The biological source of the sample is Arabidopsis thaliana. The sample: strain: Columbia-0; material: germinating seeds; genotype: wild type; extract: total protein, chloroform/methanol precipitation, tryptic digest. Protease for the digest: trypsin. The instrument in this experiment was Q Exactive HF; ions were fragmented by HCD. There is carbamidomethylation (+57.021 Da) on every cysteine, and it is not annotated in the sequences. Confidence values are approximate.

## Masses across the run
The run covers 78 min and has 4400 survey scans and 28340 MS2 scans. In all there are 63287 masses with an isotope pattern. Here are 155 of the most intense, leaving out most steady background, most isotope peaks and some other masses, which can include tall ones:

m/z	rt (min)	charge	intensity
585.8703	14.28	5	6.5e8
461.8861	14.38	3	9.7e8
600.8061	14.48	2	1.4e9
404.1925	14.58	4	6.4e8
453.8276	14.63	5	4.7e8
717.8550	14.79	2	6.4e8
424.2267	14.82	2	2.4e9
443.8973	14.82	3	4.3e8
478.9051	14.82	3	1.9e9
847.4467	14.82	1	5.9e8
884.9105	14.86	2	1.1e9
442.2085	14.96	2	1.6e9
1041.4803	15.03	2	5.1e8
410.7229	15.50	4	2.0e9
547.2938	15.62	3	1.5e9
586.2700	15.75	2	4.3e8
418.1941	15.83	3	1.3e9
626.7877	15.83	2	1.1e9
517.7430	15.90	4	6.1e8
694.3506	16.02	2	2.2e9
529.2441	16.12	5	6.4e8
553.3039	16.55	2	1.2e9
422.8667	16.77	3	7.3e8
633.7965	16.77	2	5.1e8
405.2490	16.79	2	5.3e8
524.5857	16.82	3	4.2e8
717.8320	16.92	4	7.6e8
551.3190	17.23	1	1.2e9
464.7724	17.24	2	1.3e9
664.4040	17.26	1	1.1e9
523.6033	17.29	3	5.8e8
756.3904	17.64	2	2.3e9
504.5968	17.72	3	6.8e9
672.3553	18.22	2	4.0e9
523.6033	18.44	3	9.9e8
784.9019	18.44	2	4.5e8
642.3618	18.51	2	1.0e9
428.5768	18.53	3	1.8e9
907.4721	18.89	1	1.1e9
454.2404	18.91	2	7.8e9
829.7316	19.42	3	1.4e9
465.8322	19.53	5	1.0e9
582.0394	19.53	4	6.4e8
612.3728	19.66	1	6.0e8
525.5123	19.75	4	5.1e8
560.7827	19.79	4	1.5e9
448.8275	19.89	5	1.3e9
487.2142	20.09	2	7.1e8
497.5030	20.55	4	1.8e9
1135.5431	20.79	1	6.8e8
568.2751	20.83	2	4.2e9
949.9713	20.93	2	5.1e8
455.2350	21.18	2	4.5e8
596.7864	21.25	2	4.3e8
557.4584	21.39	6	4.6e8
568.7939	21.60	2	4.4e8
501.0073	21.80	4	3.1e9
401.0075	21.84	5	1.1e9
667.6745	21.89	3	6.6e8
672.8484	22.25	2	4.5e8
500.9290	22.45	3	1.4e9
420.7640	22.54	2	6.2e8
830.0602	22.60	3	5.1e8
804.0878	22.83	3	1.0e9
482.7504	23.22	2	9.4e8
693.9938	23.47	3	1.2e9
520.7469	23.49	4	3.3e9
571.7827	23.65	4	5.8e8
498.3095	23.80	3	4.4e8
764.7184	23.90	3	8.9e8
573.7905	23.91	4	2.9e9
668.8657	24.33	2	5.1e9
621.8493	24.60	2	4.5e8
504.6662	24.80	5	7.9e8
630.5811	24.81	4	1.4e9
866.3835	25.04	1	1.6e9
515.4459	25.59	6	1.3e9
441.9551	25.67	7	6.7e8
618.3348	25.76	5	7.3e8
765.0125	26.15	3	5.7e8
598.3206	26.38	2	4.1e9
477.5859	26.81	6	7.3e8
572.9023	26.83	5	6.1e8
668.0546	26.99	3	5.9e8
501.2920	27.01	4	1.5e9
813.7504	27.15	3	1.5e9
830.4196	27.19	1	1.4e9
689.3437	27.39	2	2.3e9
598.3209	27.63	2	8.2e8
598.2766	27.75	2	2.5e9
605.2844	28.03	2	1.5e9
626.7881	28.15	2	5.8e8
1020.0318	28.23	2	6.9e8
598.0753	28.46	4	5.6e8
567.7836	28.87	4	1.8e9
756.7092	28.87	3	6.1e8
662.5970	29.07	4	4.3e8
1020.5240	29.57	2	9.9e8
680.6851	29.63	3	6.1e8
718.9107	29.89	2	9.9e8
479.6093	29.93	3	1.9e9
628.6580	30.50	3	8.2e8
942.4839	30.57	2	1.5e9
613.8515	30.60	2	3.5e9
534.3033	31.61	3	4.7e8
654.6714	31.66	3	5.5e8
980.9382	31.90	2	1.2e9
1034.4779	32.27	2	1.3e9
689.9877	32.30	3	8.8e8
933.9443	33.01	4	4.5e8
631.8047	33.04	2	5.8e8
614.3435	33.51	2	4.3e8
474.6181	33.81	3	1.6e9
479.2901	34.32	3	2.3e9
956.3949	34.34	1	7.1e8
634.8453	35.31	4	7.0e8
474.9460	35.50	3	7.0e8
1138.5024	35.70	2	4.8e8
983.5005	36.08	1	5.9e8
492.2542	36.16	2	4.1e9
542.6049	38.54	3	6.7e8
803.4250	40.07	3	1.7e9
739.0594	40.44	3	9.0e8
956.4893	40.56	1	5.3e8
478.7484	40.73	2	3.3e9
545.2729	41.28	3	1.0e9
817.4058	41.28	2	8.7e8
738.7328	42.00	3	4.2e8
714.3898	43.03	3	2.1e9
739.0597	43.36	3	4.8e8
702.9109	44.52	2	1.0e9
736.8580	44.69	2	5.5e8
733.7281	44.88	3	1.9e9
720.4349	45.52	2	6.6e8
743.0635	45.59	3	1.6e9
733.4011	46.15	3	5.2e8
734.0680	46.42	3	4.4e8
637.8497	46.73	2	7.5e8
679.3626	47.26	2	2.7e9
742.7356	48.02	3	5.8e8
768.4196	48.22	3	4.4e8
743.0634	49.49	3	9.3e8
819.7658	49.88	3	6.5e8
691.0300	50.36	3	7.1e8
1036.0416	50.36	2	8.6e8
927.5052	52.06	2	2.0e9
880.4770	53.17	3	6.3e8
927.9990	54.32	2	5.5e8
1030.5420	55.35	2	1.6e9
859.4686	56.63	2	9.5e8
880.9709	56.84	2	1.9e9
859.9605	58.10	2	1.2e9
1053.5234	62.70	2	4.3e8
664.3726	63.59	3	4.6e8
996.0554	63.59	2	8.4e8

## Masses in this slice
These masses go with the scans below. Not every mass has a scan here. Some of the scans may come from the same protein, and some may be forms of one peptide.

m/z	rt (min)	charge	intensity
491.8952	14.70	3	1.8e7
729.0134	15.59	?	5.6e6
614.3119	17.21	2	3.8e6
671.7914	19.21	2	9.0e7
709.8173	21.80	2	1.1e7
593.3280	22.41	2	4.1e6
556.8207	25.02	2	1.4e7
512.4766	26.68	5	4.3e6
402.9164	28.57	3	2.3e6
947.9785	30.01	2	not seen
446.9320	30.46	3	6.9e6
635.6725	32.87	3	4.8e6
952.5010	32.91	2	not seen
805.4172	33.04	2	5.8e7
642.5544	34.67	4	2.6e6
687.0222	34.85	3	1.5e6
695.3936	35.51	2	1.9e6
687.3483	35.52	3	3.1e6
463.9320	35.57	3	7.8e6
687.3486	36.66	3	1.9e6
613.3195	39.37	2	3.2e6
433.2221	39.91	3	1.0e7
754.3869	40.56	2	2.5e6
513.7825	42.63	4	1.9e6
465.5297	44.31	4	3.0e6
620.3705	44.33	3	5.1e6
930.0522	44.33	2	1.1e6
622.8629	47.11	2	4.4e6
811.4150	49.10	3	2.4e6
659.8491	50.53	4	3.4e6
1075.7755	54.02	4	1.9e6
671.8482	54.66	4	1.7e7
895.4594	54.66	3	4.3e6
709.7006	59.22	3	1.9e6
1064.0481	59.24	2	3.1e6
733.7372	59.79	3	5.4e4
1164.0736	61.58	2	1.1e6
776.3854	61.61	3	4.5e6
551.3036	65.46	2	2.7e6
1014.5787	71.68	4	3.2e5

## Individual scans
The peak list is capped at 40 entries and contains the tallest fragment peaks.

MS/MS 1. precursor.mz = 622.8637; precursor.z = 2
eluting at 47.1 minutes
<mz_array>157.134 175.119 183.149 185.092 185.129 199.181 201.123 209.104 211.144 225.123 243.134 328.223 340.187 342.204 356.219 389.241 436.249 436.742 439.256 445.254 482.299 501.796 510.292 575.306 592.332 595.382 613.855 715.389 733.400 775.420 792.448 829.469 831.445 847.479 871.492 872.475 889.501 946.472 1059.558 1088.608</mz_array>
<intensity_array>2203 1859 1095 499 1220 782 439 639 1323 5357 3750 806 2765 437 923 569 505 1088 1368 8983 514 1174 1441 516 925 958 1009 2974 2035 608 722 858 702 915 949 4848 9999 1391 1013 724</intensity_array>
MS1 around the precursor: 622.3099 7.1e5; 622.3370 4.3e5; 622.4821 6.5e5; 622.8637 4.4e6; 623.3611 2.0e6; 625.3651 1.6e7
Proposed peptide: (+42.01)-SLIPSIFGGRR (98%)
Protein: 17.6 kDa class I heat shock protein 3 (HSP17.6C, P13853) (or a close relative)
Peak labels: [(175.12, "y1"), (183.15, "int IP-CO"), (185.09, "int PS"), (201.12, "int SI"), (211.14, "int IP"), (225.12, "b2-H2O"), (243.13, "b2"), (328.22, "a3"), (356.22, "b3"), (436.25, "y8-H2O^2"), (436.74, "y8-NH3^2"), (501.80, "y9^2"), (575.31, "y5-NH3"), (592.33, "y5"), (613.86, "parent-H2O^2"), (775.42, "y7-NH3"), (792.45, "y7"), (871.49, "y8-H2O"), (872.48, "y8-NH3"), (889.50, "y8")]

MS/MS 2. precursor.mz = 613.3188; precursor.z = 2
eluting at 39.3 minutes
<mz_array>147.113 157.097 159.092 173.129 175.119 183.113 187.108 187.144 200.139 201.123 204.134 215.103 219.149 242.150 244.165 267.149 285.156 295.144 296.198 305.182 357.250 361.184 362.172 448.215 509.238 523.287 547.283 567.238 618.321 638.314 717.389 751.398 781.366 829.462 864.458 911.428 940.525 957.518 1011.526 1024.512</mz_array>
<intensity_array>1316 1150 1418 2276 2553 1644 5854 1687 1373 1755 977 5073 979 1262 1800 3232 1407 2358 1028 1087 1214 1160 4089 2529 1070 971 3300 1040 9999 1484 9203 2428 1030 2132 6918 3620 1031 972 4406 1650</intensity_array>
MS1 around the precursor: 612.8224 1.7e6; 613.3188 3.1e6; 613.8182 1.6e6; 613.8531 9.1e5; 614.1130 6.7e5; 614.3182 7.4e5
Proposed peptide: DVFFVAVSGER (99%)
Protein: Protein STRICTOSIDINE SYNTHASE-LIKE 9 (SSL9, Q9M1J6)
Peak labels: [(175.12, "y1"), (187.11, "a2"), (215.10, "b2"), (267.15, "int FF-CO"), (295.14, "int FF"), (361.18, "y3"), (362.17, "b3"), (448.22, "y4"), (509.24, "b4"), (547.28, "y5"), (618.32, "y6"), (717.39, "y7"), (864.46, "y8"), (1011.53, "y9")]
Likely co-fragmented peptide: VTLCLDFATGK [z=2] - y1 147.11, b2 201.12, y2 204.13, y3 305.18, y5 523.29, y6 638.31, y7 751.40, y8 911.43, y9 1024.51

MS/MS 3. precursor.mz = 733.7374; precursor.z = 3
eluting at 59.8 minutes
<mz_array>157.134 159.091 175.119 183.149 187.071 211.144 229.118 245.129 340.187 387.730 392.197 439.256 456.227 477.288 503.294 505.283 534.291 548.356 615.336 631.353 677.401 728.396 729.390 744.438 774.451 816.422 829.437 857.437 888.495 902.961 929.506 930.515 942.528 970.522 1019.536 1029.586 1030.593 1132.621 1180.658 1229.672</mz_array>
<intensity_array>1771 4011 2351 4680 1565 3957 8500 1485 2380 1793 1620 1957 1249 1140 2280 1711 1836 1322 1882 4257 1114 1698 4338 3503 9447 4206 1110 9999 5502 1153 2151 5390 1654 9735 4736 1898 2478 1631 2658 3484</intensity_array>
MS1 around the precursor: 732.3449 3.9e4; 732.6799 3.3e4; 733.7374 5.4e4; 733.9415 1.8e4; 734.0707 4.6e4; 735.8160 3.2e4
Proposed peptide: ELRESIELPLMNPELFLR (99%)
Protein: 26S proteasome regulatory subunit 10B homolog A (RPT4A, Q9SEI3) (or a close relative)
Peak labels: [(175.12, "y1"), (183.15, "int LP-CO"), (211.14, "int LP"), (340.19, "int ELP"), (387.73, "y6^2"), (456.23, "int PLMN"), (534.29, "b9^2"), (548.36, "y4"), (615.34, "y10^2"), (677.40, "y5"), (728.40, "b6"), (774.45, "y6"), (829.44, "a7"), (857.44, "b7"), (888.50, "y7"), (942.53, "a8"), (970.52, "b8"), (1019.54, "y8"), (1132.62, "y9"), (1180.66, "b10"), (1229.67, "y10")]

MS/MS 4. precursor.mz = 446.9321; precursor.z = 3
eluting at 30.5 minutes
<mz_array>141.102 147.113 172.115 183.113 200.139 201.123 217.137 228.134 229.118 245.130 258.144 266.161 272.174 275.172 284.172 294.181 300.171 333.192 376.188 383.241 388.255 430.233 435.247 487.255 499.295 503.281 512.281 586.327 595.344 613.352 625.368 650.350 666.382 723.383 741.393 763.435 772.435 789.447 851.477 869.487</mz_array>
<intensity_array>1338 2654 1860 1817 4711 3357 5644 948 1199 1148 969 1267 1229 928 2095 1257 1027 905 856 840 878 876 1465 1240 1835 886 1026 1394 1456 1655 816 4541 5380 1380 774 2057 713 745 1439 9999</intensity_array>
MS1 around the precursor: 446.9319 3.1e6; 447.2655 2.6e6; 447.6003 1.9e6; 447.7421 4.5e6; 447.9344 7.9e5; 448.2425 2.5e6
Proposed peptide: IDIKPFLEVHK (99%)
Protein: Protein C2-DOMAIN ABA-RELATED 7 (CAR7, Q9SSL1)
Peak labels: [(147.11, "y1"), (201.12, "a2"), (229.12, "b2"), (266.16, "y2-H2O"), (275.17, "b5-H2O^2"), (284.17, "y2"), (383.24, "y3"), (435.25, "y7^2"), (487.26, "int PFLE"), (499.30, "y8^2"), (512.28, "y4"), (586.33, "int PFLEV"), (613.35, "y10^2"), (625.37, "y5"), (723.38, "int PFLEVH"), (772.44, "y6"), (851.48, "y7-H2O"), (869.49, "y7")]
Likely co-fragmented peptide: MLFDIQK [z=2] - b2 245.13, y3 388.26, y4 503.28, y5 650.35, y6 763.44

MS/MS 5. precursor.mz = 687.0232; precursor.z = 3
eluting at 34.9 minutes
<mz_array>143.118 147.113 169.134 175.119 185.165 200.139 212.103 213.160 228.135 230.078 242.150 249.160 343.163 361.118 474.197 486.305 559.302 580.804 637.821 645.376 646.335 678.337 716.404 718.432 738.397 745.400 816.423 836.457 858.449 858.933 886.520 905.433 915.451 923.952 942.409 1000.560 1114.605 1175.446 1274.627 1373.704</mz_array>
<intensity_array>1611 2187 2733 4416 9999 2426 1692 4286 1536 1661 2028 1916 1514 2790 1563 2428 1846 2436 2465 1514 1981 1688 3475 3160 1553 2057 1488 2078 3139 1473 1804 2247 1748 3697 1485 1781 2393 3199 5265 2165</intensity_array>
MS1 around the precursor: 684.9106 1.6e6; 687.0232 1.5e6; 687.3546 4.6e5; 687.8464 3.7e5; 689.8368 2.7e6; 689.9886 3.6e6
Proposed peptide: VIMDNLVCNNGLALNKDR (99%)
Protein: Protein STRICTOSIDINE SYNTHASE-LIKE 9 (SSL9, Q9M1J6)
Peak labels: [(175.12, "y1"), (185.17, "a2"), (200.14, "int NL-CO"), (213.16, "b2"), (228.14, "int NL"), (230.08, "int DN"), (242.15, "int GLA"), (343.16, "int DNL"), (361.12, "int MDN"), (637.82, "y11^2"), (645.38, "y5"), (678.34, "y12-H2O^2"), (716.40, "y6"), (858.45, "y15^2"), (886.52, "y8"), (915.45, "y16-NH3^2"), (923.95, "y16^2"), (1000.56, "y9"), (1114.61, "y10"), (1274.63, "y11"), (1373.70, "y12")]

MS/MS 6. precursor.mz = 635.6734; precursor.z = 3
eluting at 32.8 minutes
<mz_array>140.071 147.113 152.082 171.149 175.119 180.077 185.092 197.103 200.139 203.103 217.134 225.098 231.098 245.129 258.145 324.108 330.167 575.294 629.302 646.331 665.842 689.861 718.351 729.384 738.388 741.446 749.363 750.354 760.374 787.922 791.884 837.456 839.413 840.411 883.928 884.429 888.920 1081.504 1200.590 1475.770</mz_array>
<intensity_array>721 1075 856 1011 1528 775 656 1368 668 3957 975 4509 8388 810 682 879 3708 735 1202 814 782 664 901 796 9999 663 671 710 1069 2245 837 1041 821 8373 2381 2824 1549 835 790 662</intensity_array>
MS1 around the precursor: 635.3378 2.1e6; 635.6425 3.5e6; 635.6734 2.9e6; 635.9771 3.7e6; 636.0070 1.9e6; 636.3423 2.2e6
Proposed peptide: TEVVPTCGRPLGLTFEK isolated at M+1 (90%)
Protein: Protein STRICTOSIDINE SYNTHASE-LIKE 9 (SSL9, Q9M1J6)
Peak labels: [(147.11, "y1"), (203.10, "a2"), (231.10, "b2"), (258.15, "y2-H2O"), (330.17, "b3"), (689.86, "y12^2"), (729.38, "y13-H2O^2"), (738.39, "y13^2"), (787.92, "y14^2"), (837.46, "y15^2"), (1475.77, "y13")]

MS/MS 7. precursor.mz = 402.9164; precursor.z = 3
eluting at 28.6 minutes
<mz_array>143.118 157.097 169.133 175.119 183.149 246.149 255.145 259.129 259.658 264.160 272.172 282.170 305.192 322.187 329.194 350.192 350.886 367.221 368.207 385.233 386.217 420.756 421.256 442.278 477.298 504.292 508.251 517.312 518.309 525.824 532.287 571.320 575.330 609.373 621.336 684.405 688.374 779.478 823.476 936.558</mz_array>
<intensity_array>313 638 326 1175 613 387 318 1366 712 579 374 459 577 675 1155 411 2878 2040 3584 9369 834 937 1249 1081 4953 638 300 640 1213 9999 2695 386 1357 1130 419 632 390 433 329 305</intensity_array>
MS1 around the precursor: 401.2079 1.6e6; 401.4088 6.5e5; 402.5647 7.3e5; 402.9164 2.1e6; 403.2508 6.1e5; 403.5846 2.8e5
Proposed peptide: GVPLRIEIGPR (99%)
Protein: Proline--tRNA ligase, cytoplasmic (At3g62120, Q9M1R2)
Peak labels: [(157.10, "b2"), (175.12, "y1"), (255.15, "y2-NH3"), (272.17, "y2"), (329.19, "y3"), (350.89, "y9^3"), (420.76, "y7^2"), (442.28, "y4"), (477.30, "y8^2"), (517.31, "y9-NH3^2"), (525.82, "y9^2"), (571.32, "y5"), (609.37, "int PLRIE"), (684.41, "y6"), (823.48, "y7-NH3"), (936.56, "y8-NH3")]

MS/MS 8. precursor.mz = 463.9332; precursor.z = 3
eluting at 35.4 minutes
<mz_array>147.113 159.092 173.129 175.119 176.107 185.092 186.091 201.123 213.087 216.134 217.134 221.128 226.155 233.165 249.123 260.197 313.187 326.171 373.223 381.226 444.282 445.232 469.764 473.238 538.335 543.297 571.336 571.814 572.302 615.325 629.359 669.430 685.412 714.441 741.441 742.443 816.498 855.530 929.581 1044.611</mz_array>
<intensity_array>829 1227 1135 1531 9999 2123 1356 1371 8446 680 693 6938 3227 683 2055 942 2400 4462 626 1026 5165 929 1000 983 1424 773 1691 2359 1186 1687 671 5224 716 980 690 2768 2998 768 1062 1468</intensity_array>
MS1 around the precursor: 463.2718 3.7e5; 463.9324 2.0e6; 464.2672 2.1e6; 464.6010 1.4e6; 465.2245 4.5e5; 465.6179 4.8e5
Proposed peptide: FTPDIFPKPSKL (99%)
Protein: Sterol carrier protein 2 (SCP2, Q9FMN0)
Peak labels: [(221.13, "a2"), (249.12, "b2"), (260.20, "y2"), (313.19, "int KPS"), (326.17, "int PDI"), (373.22, "int FPK"), (381.23, "y10^3"), (444.28, "y4"), (473.24, "int PDIF"), (538.34, "int PKPSK"), (571.34, "y10^2"), (669.43, "y6"), (816.50, "y7"), (929.58, "y8"), (1044.61, "y9")]

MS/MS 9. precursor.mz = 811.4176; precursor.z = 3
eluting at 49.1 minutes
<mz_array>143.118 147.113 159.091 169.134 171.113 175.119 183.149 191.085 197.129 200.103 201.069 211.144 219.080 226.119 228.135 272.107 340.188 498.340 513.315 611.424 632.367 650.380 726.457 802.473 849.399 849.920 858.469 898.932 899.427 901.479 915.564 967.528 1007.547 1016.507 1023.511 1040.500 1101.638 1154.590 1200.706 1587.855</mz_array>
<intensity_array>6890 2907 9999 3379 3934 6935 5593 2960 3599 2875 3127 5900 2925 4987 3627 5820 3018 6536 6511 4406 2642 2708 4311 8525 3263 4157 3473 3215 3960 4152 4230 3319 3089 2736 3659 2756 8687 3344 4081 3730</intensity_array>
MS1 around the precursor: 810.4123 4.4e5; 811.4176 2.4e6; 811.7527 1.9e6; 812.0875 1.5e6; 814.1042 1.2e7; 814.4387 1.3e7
Proposed peptide: MSAEGAAVQGSGWVWLGLDKELK (90%)
Protein: Superoxide dismutase [Mn] 1, mitochondrial (MSD1, O81235)
Peak labels: [(147.11, "y1"), (159.09, "immonium W"), (191.09, "a2"), (200.10, "int GAA"), (201.07, "b2-H2O"), (219.08, "b2"), (272.11, "b3-H2O"), (632.37, "y5"), (802.47, "y7"), (858.47, "y15^2"), (915.56, "y8"), (1007.55, "y19^2"), (1101.64, "y9"), (1200.71, "y10"), (1587.86, "y14")]

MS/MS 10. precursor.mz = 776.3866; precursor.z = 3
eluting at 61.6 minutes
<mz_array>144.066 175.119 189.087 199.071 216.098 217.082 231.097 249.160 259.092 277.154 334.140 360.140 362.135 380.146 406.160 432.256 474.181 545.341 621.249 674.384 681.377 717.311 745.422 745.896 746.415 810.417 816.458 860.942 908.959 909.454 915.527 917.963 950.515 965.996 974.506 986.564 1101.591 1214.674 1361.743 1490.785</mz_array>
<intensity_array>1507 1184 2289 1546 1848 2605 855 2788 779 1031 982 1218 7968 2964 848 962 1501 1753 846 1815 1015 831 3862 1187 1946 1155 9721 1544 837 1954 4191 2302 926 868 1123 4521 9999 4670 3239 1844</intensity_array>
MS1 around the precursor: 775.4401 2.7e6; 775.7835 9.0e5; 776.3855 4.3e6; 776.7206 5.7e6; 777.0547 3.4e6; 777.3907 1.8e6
Proposed peptide: DTYLNTEEFIDAVAAELKER (99%)
Protein: Cytosolic isocitrate dehydrogenase [NADP] (CICDH, Q9SRZ6)
Peak labels: [(175.12, "y1"), (189.09, "a2"), (199.07, "b2-H2O"), (216.10, "int NT"), (217.08, "b2"), (231.10, "int TE"), (249.16, "int YL-CO"), (259.09, "int EE"), (277.15, "int YL"), (360.14, "int TEE"), (362.14, "b3-H2O"), (380.15, "b3"), (406.16, "int EEF"), (432.26, "y3"), (474.18, "int NTEE"), (545.34, "y4"), (674.38, "y5"), (681.38, "y12^2"), (745.42, "y6"), (745.90, "y13^2"), (810.42, "y14^2"), (816.46, "y7"), (860.94, "y15^2"), (908.96, "y16-H2O^2"), (909.45, "y16-NH3^2"), (915.53, "y8"), (917.96, "y16^2"), (966.00, "y17-NH3^2"), (974.51, "y17^2"), (986.56, "y9"), (1101.59, "y10"), (1214.67, "y11"), (1361.74, "y12"), (1490.79, "y13")]

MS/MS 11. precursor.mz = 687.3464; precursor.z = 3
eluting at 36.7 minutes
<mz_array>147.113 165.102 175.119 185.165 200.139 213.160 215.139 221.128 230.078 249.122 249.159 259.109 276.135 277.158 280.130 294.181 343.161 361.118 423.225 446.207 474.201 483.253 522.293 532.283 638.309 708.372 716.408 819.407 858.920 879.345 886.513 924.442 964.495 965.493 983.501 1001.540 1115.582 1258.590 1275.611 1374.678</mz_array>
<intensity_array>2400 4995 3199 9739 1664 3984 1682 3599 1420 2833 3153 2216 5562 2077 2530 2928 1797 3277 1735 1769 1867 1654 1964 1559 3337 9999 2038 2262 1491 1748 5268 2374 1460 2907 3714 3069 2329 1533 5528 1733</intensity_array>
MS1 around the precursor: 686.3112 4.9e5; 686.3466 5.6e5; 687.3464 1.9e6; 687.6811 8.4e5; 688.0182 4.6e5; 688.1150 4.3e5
Relative to scan 5, the neutral mass is about 0.97 Da heavier. Shared peaks include that scan's b2, y1, y6 and y8. Moved by the same mass, divided by the ion's charge: that scan's y9 to 1001.54, y10 to 1115.58, y11 to 1275.61, y11^2 to 638.31, y12 to 1374.68.
Proposed peptide: VIMDNLVCNN(+0.98)GLALNKDR (99%)
Protein: Protein STRICTOSIDINE SYNTHASE-LIKE 9 (SSL9, Q9M1J6)
Peak labels: [(175.12, "y1"), (185.17, "a2"), (213.16, "b2"), (343.16, "int DNL"), (361.12, "int MDN"), (474.20, "int IMDN"), (532.28, "y4"), (638.31, "y11^2"), (716.41, "y6"), (858.92, "y15^2"), (886.51, "y8"), (924.44, "y16^2"), (1001.54, "y9"), (1115.58, "y10"), (1258.59, "y11-NH3"), (1275.61, "y11"), (1374.68, "y12")]

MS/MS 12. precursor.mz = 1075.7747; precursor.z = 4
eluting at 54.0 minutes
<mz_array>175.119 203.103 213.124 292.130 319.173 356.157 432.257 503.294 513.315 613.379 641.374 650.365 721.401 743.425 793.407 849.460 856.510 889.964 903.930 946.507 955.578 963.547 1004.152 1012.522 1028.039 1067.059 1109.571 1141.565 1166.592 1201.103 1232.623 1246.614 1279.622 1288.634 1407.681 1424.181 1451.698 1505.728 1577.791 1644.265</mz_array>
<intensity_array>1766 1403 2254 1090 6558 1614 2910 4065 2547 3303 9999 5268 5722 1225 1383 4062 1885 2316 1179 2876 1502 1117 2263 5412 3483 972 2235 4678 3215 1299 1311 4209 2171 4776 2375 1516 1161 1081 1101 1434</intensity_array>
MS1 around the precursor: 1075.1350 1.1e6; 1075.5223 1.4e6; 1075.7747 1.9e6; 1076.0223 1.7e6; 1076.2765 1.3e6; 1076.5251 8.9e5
Proposed peptide: RPYGVGLLVGGLDESGAHLYYNCPSGNYFEYQAFAIGSR isolated at M+2 (98%)
Protein: Proteasome subunit alpha type-1-A (PAF1, P34066) (or a close relative)
Peak labels: [(175.12, "y1"), (292.13, "int YQ"), (319.17, "y3"), (356.16, "int PSGN"), (432.26, "y4"), (503.29, "y5"), (650.37, "y6"), (721.40, "y7"), (743.43, "b7"), (849.46, "y8"), (856.51, "b8"), (889.96, "b18^2"), (903.93, "y16^2"), (946.51, "b19^2"), (955.58, "b9"), (1004.15, "b28^3"), (1012.52, "y9"), (1028.04, "b20^2"), (1109.57, "b21^2"), (1141.57, "y10"), (1166.59, "b22^2"), (1246.61, "b23^2"), (1288.63, "y11"), (1424.18, "b27^2"), (1451.70, "y12")]

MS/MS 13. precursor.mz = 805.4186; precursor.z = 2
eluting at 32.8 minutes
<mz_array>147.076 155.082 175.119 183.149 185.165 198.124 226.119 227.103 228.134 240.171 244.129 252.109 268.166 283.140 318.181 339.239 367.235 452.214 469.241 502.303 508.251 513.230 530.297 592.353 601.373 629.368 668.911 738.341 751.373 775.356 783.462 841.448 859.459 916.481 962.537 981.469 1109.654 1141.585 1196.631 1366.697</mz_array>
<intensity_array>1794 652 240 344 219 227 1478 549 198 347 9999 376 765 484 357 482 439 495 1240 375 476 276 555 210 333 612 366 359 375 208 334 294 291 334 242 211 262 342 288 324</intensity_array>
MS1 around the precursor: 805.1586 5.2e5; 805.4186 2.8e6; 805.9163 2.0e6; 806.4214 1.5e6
Proposed peptide: unassigned

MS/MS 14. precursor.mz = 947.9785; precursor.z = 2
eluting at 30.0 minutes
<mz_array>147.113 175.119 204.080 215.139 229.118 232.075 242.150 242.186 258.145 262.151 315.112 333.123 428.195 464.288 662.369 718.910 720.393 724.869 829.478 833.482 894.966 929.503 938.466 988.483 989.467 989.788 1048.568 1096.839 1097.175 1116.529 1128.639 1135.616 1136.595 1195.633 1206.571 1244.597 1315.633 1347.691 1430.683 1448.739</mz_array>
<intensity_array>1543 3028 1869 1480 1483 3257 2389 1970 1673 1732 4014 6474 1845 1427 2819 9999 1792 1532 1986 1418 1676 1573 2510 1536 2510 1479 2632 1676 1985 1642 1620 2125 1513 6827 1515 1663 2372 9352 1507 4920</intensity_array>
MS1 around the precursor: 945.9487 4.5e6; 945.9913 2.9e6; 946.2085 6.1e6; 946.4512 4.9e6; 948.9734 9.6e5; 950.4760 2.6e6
Proposed peptide: CATITPDEGRVTEFGLK isolated at M+1 (90%)
Protein: Cytosolic isocitrate dehydrogenase [NADP] (CICDH, Q9SRZ6)
Peak labels: [(147.11, "y1"), (204.08, "a2"), (232.08, "b2"), (242.19, "y2-H2O"), (315.11, "b3-H2O"), (333.12, "b3"), (428.20, "b4-H2O"), (464.29, "y4"), (724.87, "y13^2"), (938.47, "parent-H2O^2"), (1135.62, "y10"), (1347.69, "y12"), (1448.74, "y13")]

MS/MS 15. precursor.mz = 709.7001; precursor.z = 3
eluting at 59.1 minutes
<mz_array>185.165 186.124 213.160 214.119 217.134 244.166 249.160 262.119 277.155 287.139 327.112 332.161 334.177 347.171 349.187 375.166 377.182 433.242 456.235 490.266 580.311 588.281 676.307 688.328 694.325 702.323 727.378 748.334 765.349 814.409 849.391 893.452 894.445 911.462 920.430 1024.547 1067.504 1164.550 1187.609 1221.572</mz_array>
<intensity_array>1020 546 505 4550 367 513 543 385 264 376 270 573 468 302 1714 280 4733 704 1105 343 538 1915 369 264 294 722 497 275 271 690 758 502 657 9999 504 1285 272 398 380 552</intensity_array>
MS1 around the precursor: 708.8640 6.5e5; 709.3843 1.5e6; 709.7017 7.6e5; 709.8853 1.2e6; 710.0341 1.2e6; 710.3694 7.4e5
Proposed peptide: LVYGLFNVGPFAFNPSCPK (99%)
Protein: Non-classical arabinogalactan protein 31 (AGP31, Q9FZA2)
Peak labels: [(185.17, "a2"), (213.16, "b2"), (244.17, "y2"), (433.24, "b4"), (588.28, "y5"), (702.32, "y6"), (849.39, "y7"), (920.43, "y8"), (1067.50, "y9"), (1164.55, "y10"), (1221.57, "y11")]

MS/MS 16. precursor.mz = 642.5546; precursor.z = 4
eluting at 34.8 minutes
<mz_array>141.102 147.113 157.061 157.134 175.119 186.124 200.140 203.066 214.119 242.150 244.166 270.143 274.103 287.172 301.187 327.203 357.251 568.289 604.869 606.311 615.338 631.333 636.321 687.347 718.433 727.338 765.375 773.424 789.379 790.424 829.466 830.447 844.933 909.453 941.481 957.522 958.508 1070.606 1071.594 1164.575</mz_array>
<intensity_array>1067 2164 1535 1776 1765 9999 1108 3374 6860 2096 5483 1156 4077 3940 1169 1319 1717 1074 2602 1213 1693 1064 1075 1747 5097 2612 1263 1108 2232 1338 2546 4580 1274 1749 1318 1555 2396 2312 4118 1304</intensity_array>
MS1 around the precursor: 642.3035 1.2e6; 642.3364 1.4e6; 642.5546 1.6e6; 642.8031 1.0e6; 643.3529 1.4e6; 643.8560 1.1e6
Proposed peptide: SDAIMDMMKEHLSTDAGKEVTEK isolated at M+1 (90%)
Protein: Sterol carrier protein 2 (SCP2, Q9FMN0)
Peak labels: [(147.11, "y1"), (203.07, "b2"), (274.10, "b3"), (727.34, "y19^3"), (790.42, "y7"), (1164.58, "y11")]

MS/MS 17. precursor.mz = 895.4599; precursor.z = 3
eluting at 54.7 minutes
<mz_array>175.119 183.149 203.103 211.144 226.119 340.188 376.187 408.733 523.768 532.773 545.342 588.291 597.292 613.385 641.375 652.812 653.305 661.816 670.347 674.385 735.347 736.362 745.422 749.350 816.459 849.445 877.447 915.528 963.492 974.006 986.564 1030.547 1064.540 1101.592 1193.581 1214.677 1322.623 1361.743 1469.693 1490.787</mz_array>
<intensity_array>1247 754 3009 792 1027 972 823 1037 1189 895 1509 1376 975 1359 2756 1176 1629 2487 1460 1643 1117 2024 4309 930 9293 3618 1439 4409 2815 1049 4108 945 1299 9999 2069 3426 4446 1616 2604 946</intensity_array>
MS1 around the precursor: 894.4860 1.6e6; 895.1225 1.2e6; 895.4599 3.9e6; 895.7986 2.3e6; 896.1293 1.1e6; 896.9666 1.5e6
Proposed peptide: LSRDTYLNTEEFIDAVAAELKER isolated at M+1 (99%)
Protein: Cytosolic isocitrate dehydrogenase [NADP] (CICDH, Q9SRZ6)
Peak labels: [(175.12, "y1"), (376.19, "int FID"), (408.73, "y7^2"), (523.77, "b9-H2O^2"), (532.77, "b9^2"), (545.34, "y4"), (588.29, "b10-H2O^2"), (597.29, "b10^2"), (652.81, "b11-H2O^2"), (653.31, "b11-NH3^2"), (661.82, "b11^2"), (674.39, "y5"), (735.35, "b12^2"), (736.36, "b6"), (745.42, "y6"), (816.46, "y7"), (849.45, "b7"), (915.53, "y8"), (963.49, "b8"), (986.56, "y9"), (1064.54, "b9"), (1101.59, "y10"), (1193.58, "b10"), (1214.68, "y11"), (1322.62, "b11"), (1361.74, "y12"), (1469.69, "b12"), (1490.79, "y13")]

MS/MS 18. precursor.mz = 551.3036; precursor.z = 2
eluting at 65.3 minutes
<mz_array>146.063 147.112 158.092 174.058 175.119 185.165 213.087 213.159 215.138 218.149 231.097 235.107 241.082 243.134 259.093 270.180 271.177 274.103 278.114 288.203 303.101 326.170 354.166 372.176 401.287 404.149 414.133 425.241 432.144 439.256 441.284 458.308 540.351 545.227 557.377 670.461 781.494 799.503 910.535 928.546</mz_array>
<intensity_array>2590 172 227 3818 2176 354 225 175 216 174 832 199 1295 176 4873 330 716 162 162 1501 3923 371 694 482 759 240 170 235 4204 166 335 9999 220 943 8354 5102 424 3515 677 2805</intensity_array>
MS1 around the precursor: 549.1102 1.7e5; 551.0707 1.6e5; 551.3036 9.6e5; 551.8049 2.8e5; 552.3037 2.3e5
Proposed peptide: (+42.01)-MEELVGLLR (99%)
Protein: Protein C2-DOMAIN ABA-RELATED 7 (CAR7, Q9SSL1)
Peak labels: [(146.06, "a1"), (158.09, "y1-NH3"), (174.06, "b1"), (175.12, "y1"), (185.17, "int LV-CO"), (213.16, "int LV"), (215.14, "int EL-CO"), (231.10, "int EE-CO"), (241.08, "int EE-H2O"), (243.13, "int EL"), (259.09, "int EE"), (270.18, "int LVG"), (271.18, "y2-NH3"), (288.20, "y2"), (303.10, "b2"), (354.17, "int EEL-H2O"), (372.18, "int EEL"), (401.29, "y3"), (404.15, "a3"), (414.13, "b3-H2O"), (432.14, "b3"), (441.28, "y4-NH3"), (458.31, "y4"), (540.35, "y5-NH3"), (545.23, "b4"), (557.38, "y5"), (670.46, "y6"), (781.49, "y7-H2O"), (799.50, "y7"), (910.54, "y8-H2O"), (928.55, "y8")]

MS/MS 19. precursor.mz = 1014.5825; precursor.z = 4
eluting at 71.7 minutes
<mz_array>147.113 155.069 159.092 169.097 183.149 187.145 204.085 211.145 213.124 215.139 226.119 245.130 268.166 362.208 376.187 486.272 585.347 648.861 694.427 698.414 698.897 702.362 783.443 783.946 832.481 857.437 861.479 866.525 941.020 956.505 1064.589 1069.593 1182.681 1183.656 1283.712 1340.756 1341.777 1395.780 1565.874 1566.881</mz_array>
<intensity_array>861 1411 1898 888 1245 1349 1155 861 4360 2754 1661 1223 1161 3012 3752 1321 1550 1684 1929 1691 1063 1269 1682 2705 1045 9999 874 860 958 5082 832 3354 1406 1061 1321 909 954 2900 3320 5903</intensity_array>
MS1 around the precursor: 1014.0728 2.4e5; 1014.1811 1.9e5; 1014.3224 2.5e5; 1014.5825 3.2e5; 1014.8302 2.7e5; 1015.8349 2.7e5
Proposed peptide: PINQKIPTWFAVPAVFAVLSVISYQTLIVPENLEGAK isolated at M+2 (85%) / other (15%)
Protein: Protein STRICTOSIDINE SYNTHASE-LIKE 9 (SSL9, Q9M1J6)
Peak labels: [(147.11, "y1"), (159.09, "immonium W"), (169.10, "int PA"), (183.15, "a2"), (187.15, "int TL-CO"), (211.15, "b2"), (215.14, "int TL"), (268.17, "int AVP"), (486.27, "int PAVFA"), (648.86, "b11^2"), (694.43, "b6"), (702.36, "int PTWFAV"), (857.44, "y8"), (941.02, "b17^2"), (956.51, "y9"), (1069.59, "y10"), (1182.68, "y11"), (1283.71, "y12"), (1395.78, "b12")]

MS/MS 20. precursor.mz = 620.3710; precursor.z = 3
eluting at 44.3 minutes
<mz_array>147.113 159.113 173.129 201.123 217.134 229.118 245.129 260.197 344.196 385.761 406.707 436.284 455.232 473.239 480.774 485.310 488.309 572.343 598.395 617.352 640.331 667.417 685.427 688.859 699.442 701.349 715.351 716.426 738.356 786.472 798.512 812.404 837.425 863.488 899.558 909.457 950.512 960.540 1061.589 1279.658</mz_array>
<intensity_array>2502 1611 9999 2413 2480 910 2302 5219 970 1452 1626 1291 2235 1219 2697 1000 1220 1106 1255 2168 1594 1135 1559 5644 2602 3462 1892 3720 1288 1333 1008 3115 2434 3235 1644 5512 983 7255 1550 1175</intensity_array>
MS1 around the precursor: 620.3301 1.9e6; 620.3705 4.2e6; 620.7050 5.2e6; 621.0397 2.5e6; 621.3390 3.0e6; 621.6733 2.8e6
Proposed peptide: SIKDKLITPFVELDIK (99%)
Protein: Cytosolic isocitrate dehydrogenase [NADP] (CICDH, Q9SRZ6)
Peak labels: [(147.11, "y1"), (173.13, "a2"), (201.12, "b2"), (217.13, "int PF-CO"), (229.12, "int VE"), (245.13, "int PF"), (260.20, "y2"), (344.20, "int PFV"), (473.24, "int PFVE"), (480.77, "y8^2"), (485.31, "int IKDK"), (488.31, "y4"), (572.34, "b5"), (617.35, "y5"), (667.42, "b6-H2O"), (685.43, "b6"), (701.35, "int PFVELD"), (716.43, "y6"), (798.51, "b7"), (863.49, "y7"), (899.56, "b8"), (960.54, "y8"), (1061.59, "y9")]

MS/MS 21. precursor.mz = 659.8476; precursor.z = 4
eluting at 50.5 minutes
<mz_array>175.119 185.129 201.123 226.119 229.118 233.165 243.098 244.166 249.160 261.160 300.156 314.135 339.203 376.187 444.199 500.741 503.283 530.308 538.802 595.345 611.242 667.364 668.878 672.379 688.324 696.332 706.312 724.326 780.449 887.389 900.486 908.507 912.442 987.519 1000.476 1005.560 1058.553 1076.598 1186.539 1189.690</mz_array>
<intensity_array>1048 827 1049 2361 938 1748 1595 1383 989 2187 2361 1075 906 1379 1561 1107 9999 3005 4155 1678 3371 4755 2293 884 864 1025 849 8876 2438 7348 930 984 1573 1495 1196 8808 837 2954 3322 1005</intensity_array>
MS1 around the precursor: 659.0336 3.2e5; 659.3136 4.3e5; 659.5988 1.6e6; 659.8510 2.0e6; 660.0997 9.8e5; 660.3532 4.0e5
Proposed peptide: HATGDEIYLADLFLAPQIHGAINR isolated at M+1 (90%)
Protein: Glutathione S-transferase Z1 (GSTZ1, Q9ZVQ3)
Peak labels: [(175.12, "y1"), (185.13, "int LA"), (201.12, "int DL-CO"), (226.12, "int PQ"), (229.12, "int DL"), (233.17, "int LF-CO"), (261.16, "int LF"), (300.16, "int LAD"), (339.20, "int PQI"), (376.19, "int DLF"), (444.20, "b8^2"), (500.74, "b9^2"), (503.28, "y9^2"), (530.31, "y5"), (538.80, "y10^2"), (595.35, "y11^2"), (611.24, "b6"), (667.36, "y6"), (668.88, "y12^2"), (696.33, "a7"), (706.31, "b7-H2O"), (724.33, "b7"), (780.45, "y7"), (887.39, "b8"), (908.51, "y8"), (1000.48, "b9"), (1005.56, "y9"), (1076.60, "y10"), (1186.54, "b11"), (1189.69, "y11")]

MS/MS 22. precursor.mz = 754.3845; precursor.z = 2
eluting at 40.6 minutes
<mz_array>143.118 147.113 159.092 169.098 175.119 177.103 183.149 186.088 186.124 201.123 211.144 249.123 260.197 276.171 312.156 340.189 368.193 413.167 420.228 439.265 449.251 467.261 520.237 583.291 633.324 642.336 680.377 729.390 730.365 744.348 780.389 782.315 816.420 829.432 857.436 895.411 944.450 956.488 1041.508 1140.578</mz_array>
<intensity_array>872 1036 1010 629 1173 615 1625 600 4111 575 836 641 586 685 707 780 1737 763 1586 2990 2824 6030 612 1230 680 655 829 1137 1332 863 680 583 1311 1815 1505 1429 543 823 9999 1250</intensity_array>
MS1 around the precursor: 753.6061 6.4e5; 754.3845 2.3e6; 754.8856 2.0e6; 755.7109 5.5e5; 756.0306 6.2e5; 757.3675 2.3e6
Proposed peptide: (-17.03)-QAGKVPDVFYCLK (99%)
Protein: Glutamate--glyoxylate aminotransferase 2 (GGAT2, Q9S7E9) (or a close relative)
Peak labels: [(147.11, "y1"), (186.12, "int GK"), (260.20, "y2"), (312.16, "int VPD"), (368.19, "b4"), (420.23, "y3"), (439.27, "a5"), (449.25, "b5-H2O"), (467.26, "b5"), (583.29, "y4"), (730.37, "y5"), (782.32, "int PDVFYC"), (829.43, "y6"), (944.45, "y7"), (1041.51, "y8"), (1140.58, "y9")]

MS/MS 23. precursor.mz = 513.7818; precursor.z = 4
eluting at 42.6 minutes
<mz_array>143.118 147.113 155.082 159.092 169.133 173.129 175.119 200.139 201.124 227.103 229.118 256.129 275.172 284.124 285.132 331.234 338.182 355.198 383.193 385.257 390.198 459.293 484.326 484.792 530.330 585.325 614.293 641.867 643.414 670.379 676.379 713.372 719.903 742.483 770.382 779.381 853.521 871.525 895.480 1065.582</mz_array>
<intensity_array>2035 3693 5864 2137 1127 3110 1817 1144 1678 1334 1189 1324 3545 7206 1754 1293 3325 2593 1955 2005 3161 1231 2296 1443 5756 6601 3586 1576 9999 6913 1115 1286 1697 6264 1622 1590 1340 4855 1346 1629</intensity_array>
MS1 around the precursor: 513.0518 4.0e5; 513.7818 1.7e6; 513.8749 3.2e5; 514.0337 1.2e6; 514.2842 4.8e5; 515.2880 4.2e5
Proposed peptide: TVHFEVGILRPNWLDGAK (99%)
Protein: hypothetical protein (At3g23760, A0A384L2V2)
Peak labels: [(147.11, "y1"), (159.09, "immonium W"), (173.13, "a2"), (200.14, "y2-H2O"), (201.12, "b2"), (275.17, "y3"), (338.18, "b3"), (390.20, "y4"), (585.33, "y10^2"), (614.29, "b5"), (641.87, "y11^2"), (670.38, "y12^2"), (770.38, "b7")]

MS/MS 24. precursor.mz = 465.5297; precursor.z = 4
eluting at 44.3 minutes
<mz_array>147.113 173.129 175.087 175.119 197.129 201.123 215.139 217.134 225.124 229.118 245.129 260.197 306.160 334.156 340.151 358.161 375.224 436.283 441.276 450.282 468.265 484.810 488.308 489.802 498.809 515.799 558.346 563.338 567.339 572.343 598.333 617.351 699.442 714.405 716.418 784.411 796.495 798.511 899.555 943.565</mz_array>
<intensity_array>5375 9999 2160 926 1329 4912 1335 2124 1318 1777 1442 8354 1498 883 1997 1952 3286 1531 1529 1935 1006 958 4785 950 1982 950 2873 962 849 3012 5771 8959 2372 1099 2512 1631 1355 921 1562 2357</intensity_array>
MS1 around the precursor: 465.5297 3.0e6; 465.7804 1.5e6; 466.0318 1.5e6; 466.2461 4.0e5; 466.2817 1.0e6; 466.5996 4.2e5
The same neutral mass as scan 20, in a different charge state and at about the same time. Recurring here: that scan's b5, b7, b8, y1, y2, y4, y5 and y6.
Proposed peptide: SIKDKLITPFVELDIK (99%)
Protein: Cytosolic isocitrate dehydrogenase [NADP] (CICDH, Q9SRZ6)
Peak labels: [(147.11, "y1"), (173.13, "a2"), (197.13, "int IT-H2O"), (201.12, "b2"), (215.14, "int IT"), (217.13, "int PF-CO"), (229.12, "int VE"), (245.13, "int PF"), (260.20, "y2"), (340.15, "int ELD-H2O"), (358.16, "int ELD"), (375.22, "y3"), (441.28, "b8-H2O^2"), (450.28, "b8^2"), (488.31, "y4"), (489.80, "b9-H2O^2"), (498.81, "b9^2"), (563.34, "b10-H2O^2"), (572.34, "b5"), (617.35, "y5"), (716.42, "y6"), (798.51, "b7"), (899.56, "b8")]

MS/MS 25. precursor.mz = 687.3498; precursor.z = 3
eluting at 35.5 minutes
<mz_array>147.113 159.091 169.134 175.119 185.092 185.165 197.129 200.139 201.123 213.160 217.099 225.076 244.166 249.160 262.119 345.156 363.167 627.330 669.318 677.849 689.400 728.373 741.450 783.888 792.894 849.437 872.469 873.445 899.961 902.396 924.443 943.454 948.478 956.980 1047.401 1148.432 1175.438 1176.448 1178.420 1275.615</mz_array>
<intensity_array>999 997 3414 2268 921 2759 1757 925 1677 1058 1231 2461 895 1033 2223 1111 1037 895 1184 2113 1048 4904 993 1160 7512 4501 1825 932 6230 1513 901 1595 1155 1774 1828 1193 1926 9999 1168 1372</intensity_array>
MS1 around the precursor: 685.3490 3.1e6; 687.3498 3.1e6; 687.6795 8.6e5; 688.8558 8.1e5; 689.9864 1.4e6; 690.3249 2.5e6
Proposed peptide: VIMDNLVCNN(+0.98)GLALNKDR (20%) / NFTCNNKLIGARYYTPK (15%) / other (65%)
Protein: Protein STRICTOSIDINE SYNTHASE-LIKE 9 (SSL9, Q9M1J6), if the peptide is right
Peak labels for the first candidate: [(175.12, "y1"), (185.17, "a2"), (213.16, "b2"), (792.89, "y14-NH3^2"), (924.44, "y16^2"), (943.45, "b17^2"), (1275.62, "y11")]

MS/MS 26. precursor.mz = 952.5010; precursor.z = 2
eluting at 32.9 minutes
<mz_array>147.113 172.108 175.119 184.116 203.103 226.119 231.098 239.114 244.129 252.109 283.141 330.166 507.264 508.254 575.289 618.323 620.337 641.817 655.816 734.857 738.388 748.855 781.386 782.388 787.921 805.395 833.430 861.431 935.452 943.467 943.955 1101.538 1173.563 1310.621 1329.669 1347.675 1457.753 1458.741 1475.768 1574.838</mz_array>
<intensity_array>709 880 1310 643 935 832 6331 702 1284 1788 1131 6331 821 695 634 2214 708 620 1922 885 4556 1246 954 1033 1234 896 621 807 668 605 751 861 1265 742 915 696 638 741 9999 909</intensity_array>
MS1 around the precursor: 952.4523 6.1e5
Proposed peptide: TEVVPTCGRPLGLTFEK (90%)
Protein: Protein STRICTOSIDINE SYNTHASE-LIKE 9 (SSL9, Q9M1J6)
Peak labels: [(147.11, "y1"), (203.10, "a2"), (231.10, "b2"), (330.17, "b3"), (738.39, "y13^2"), (787.92, "y14^2"), (1457.75, "y13-H2O"), (1458.74, "y13-NH3"), (1475.77, "y13"), (1574.84, "y14")]

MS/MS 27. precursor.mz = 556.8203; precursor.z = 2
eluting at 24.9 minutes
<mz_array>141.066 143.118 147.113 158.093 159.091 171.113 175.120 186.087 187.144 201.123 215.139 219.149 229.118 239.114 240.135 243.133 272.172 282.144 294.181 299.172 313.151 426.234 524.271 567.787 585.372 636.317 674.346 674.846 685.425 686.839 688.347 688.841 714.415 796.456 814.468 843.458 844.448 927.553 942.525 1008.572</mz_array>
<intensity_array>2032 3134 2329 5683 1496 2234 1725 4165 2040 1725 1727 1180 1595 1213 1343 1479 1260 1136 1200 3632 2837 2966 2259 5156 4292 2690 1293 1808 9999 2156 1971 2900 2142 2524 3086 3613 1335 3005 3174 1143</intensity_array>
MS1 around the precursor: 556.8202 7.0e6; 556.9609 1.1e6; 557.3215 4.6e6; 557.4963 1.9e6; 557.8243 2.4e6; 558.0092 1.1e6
Proposed peptide: AVVEEPILSR (99%)
Protein: T6D22.8 (Q9LN08)
Peak labels: [(143.12, "a2"), (158.09, "y1-NH3"), (171.11, "b2"), (175.12, "y1"), (585.37, "y5"), (714.42, "y6"), (843.46, "y7"), (942.53, "y8")]

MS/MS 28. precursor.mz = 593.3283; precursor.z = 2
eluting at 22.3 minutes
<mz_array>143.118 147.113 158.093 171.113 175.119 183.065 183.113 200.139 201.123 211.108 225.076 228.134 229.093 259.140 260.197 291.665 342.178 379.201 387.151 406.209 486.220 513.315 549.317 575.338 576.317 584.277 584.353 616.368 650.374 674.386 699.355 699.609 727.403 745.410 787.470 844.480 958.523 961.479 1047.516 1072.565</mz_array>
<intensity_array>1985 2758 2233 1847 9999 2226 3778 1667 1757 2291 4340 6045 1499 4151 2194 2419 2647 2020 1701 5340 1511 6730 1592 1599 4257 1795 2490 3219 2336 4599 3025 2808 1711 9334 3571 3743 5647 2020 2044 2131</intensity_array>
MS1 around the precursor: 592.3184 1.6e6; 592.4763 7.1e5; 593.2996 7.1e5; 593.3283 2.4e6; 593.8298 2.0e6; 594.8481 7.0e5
Proposed peptide: LNNVEEQVLK (99%)
Protein: T6D22.8 (Q9LN08)
Peak labels: [(147.11, "y1"), (200.14, "a2"), (211.11, "b2-NH3"), (228.13, "b2"), (260.20, "y2"), (342.18, "b3"), (387.15, "int EEQ"), (486.22, "int VEEQ"), (616.37, "y5"), (727.40, "y6-H2O"), (745.41, "y6"), (844.48, "y7"), (958.52, "y8"), (1072.57, "y9")]

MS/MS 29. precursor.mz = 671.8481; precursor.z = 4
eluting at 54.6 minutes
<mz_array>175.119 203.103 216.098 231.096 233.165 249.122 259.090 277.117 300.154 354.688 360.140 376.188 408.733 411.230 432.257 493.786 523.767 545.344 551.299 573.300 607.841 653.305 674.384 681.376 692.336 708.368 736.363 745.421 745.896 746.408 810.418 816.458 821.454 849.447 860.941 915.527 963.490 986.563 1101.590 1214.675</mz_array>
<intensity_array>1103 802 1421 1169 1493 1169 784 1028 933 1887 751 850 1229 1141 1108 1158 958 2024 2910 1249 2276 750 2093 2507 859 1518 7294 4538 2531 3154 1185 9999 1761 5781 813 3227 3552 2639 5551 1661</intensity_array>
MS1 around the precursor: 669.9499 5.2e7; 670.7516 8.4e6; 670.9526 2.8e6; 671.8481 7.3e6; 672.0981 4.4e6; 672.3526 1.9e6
Proposed peptide: LSRDTYLNTEEFIDAVAAELKER isolated at M+1 (99%)
Protein: Cytosolic isocitrate dehydrogenase [NADP] (CICDH, Q9SRZ6)
Peak labels: [(175.12, "y1"), (203.10, "int TE-CO"), (216.10, "int NT"), (231.10, "int TE"), (249.12, "int EF-CO"), (277.12, "int EF"), (300.15, "int IDA"), (360.14, "int TEE"), (376.19, "int FID"), (408.73, "y7^2"), (432.26, "y3"), (493.79, "y9^2"), (523.77, "b9-H2O^2"), (545.34, "y4"), (551.30, "y10^2"), (573.30, "b5"), (607.84, "y11^2"), (653.31, "b11-NH3^2"), (674.38, "y5"), (681.38, "y12^2"), (708.37, "a6"), (736.36, "b6"), (745.42, "y6"), (745.90, "y13^2"), (810.42, "y14^2"), (816.46, "y7"), (821.45, "a7"), (849.45, "b7"), (860.94, "y15^2"), (915.53, "y8"), (963.49, "b8"), (986.56, "y9"), (1101.59, "y10"), (1214.68, "y11")]

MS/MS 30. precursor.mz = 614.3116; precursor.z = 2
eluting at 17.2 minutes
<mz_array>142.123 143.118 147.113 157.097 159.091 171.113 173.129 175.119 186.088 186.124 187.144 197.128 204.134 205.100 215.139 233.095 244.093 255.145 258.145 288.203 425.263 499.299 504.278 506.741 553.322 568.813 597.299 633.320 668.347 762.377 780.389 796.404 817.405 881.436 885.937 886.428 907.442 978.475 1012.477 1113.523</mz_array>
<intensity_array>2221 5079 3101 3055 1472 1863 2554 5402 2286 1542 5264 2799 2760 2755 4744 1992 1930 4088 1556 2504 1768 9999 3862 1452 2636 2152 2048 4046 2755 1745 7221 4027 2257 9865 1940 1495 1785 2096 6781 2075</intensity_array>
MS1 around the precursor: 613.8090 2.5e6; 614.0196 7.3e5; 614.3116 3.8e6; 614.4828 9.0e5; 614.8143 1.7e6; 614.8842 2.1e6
Proposed peptide: LTMTFEGKDGK isolated at M+1 (99%)
Protein: Cytosolic isocitrate dehydrogenase [NADP] (CICDH, Q9SRZ6)
Peak labels: [(147.11, "y1"), (186.12, "y2-H2O"), (187.14, "a2"), (197.13, "b2-H2O"), (204.13, "y2"), (205.10, "int TM-CO"), (215.14, "b2"), (233.10, "int TM"), (504.28, "y5"), (506.74, "y9^2"), (633.32, "y6"), (762.38, "y7-H2O"), (780.39, "y7"), (881.44, "y8"), (1012.48, "y9"), (1113.52, "y10")]

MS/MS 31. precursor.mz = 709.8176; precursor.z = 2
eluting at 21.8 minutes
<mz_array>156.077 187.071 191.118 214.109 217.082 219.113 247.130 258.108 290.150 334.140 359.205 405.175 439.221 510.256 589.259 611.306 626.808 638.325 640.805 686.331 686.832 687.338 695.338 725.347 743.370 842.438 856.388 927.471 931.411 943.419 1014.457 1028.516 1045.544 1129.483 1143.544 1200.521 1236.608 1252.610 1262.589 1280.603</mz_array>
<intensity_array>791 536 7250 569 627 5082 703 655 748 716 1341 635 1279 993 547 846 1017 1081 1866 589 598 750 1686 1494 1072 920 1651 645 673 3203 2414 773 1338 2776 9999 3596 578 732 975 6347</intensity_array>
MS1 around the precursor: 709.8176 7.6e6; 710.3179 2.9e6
Proposed peptide: AFADASMNTAYEK (99%)
Protein: Cytosolic isocitrate dehydrogenase [NADP] (CICDH, Q9SRZ6)
Peak labels: [(187.07, "int AD"), (191.12, "a2"), (219.11, "b2"), (258.11, "int ADA"), (290.15, "b3"), (334.14, "int FAD"), (405.18, "b4"), (439.22, "y3"), (510.26, "y4"), (611.31, "y5"), (725.35, "y6"), (856.39, "y7"), (943.42, "y8"), (1014.46, "y9"), (1129.48, "y10"), (1200.52, "y11")]

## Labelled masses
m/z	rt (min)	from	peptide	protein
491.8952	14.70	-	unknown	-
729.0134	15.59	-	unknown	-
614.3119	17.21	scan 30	LTMTFEGKDGK isolated at M+1	CICDH
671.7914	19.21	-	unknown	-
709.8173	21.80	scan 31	AFADASMNTAYEK	CICDH
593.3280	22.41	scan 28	LNNVEEQVLK	T6D22.8 (Q9LN08)
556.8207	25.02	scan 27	AVVEEPILSR	T6D22.8 (Q9LN08)
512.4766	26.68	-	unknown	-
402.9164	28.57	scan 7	GVPLRIEIGPR	At3g62120
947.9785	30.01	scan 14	CATITPDEGRVTEFGLK isolated at M+1	CICDH
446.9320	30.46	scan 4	IDIKPFLEVHK	CAR7
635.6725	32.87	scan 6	TEVVPTCGRPLGLTFEK isolated at M+1	SSL9
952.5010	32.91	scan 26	TEVVPTCGRPLGLTFEK	SSL9
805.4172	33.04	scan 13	unknown	-
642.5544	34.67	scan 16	SDAIMDMMKEHLSTDAGKEVTEK isolated at M+1	SCP2
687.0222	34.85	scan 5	VIMDNLVCNNGLALNKDR	SSL9
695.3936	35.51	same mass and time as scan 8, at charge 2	FTPDIFPKPSKL	SCP2
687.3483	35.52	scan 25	VIMDNLVCNN(+0.98)GLALNKDR (only a guess)	SSL9, if the peptide is right
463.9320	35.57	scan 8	FTPDIFPKPSKL	SCP2
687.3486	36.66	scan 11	VIMDNLVCNN(+0.98)GLALNKDR	SSL9
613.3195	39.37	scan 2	DVFFVAVSGER	SSL9
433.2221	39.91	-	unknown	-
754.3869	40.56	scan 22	(-17.03)-QAGKVPDVFYCLK	GGAT2 (or a close relative)
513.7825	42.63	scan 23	TVHFEVGILRPNWLDGAK	hypothetical protein (A0A384L2V2)
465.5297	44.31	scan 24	SIKDKLITPFVELDIK	CICDH
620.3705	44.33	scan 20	SIKDKLITPFVELDIK	CICDH
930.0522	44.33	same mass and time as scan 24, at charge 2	SIKDKLITPFVELDIK	CICDH
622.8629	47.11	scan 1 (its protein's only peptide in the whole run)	(+42.01)-SLIPSIFGGRR	HSP17.6C (or a close relative) (rests on one peptide)
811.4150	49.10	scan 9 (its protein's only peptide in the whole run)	MSAEGAAVQGSGWVWLGLDKELK	MSD1 (rests on one peptide)
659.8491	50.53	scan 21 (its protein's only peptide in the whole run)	HATGDEIYLADLFLAPQIHGAINR isolated at M+1	GSTZ1 (rests on one peptide)
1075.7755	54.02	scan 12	RPYGVGLLVGGLDESGAHLYYNCPSGNYFEYQAFAIGSR isolated at M+2	PAF1 (or a close relative)
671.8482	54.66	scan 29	LSRDTYLNTEEFIDAVAAELKER isolated at M+1	CICDH
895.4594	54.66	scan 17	LSRDTYLNTEEFIDAVAAELKER isolated at M+1	CICDH
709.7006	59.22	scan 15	LVYGLFNVGPFAFNPSCPK	AGP31
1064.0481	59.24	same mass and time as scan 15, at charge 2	LVYGLFNVGPFAFNPSCPK	AGP31
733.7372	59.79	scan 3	ELRESIELPLMNPELFLR	RPT4A (or a close relative)
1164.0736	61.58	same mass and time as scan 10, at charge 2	DTYLNTEEFIDAVAAELKER	CICDH
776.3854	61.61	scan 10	DTYLNTEEFIDAVAAELKER	CICDH
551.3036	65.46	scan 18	(+42.01)-MEELVGLLR	CAR7
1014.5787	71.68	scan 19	PINQKIPTWFAVPAVFAVLSVISYQTLIVPENLEGAK isolated at M+2	SSL9

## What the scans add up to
- Scans 2, 5, 6, 11, 19 and 26: 4 peptides of Protein STRICTOSIDINE SYNTHASE-LIKE 9 (SSL9, Q9M1J6). These scans cover residues 2-38, 101-117, 181-191 and 207-224 of its 370 residues. Scan 25 may belong here too.
- Scans 4 and 18: 2 peptides of Protein C2-DOMAIN ABA-RELATED 7 (CAR7, Q9SSL1). These scans cover residues 1-9 and 88-98 of its 165 residues.
- Scans 8 and 16: 2 peptides of Sterol carrier protein 2 (SCP2, Q9FMN0). These scans cover residues 8-30 and 112-123 of its 123 residues.
- Scans 10, 14, 17, 20, 24, 29, 30 and 31: 6 peptides of Cytosolic isocitrate dehydrogenase [NADP] (CICDH, Q9SRZ6). These scans cover residues 27-42, 75-91, 154-164, 191-203 and 385-407 of its 410 residues.
- Scans 27 and 28: 2 peptides of T6D22.8 (Q9LN08). These scans cover residues 2-11 and 80-89 of its 990 residues.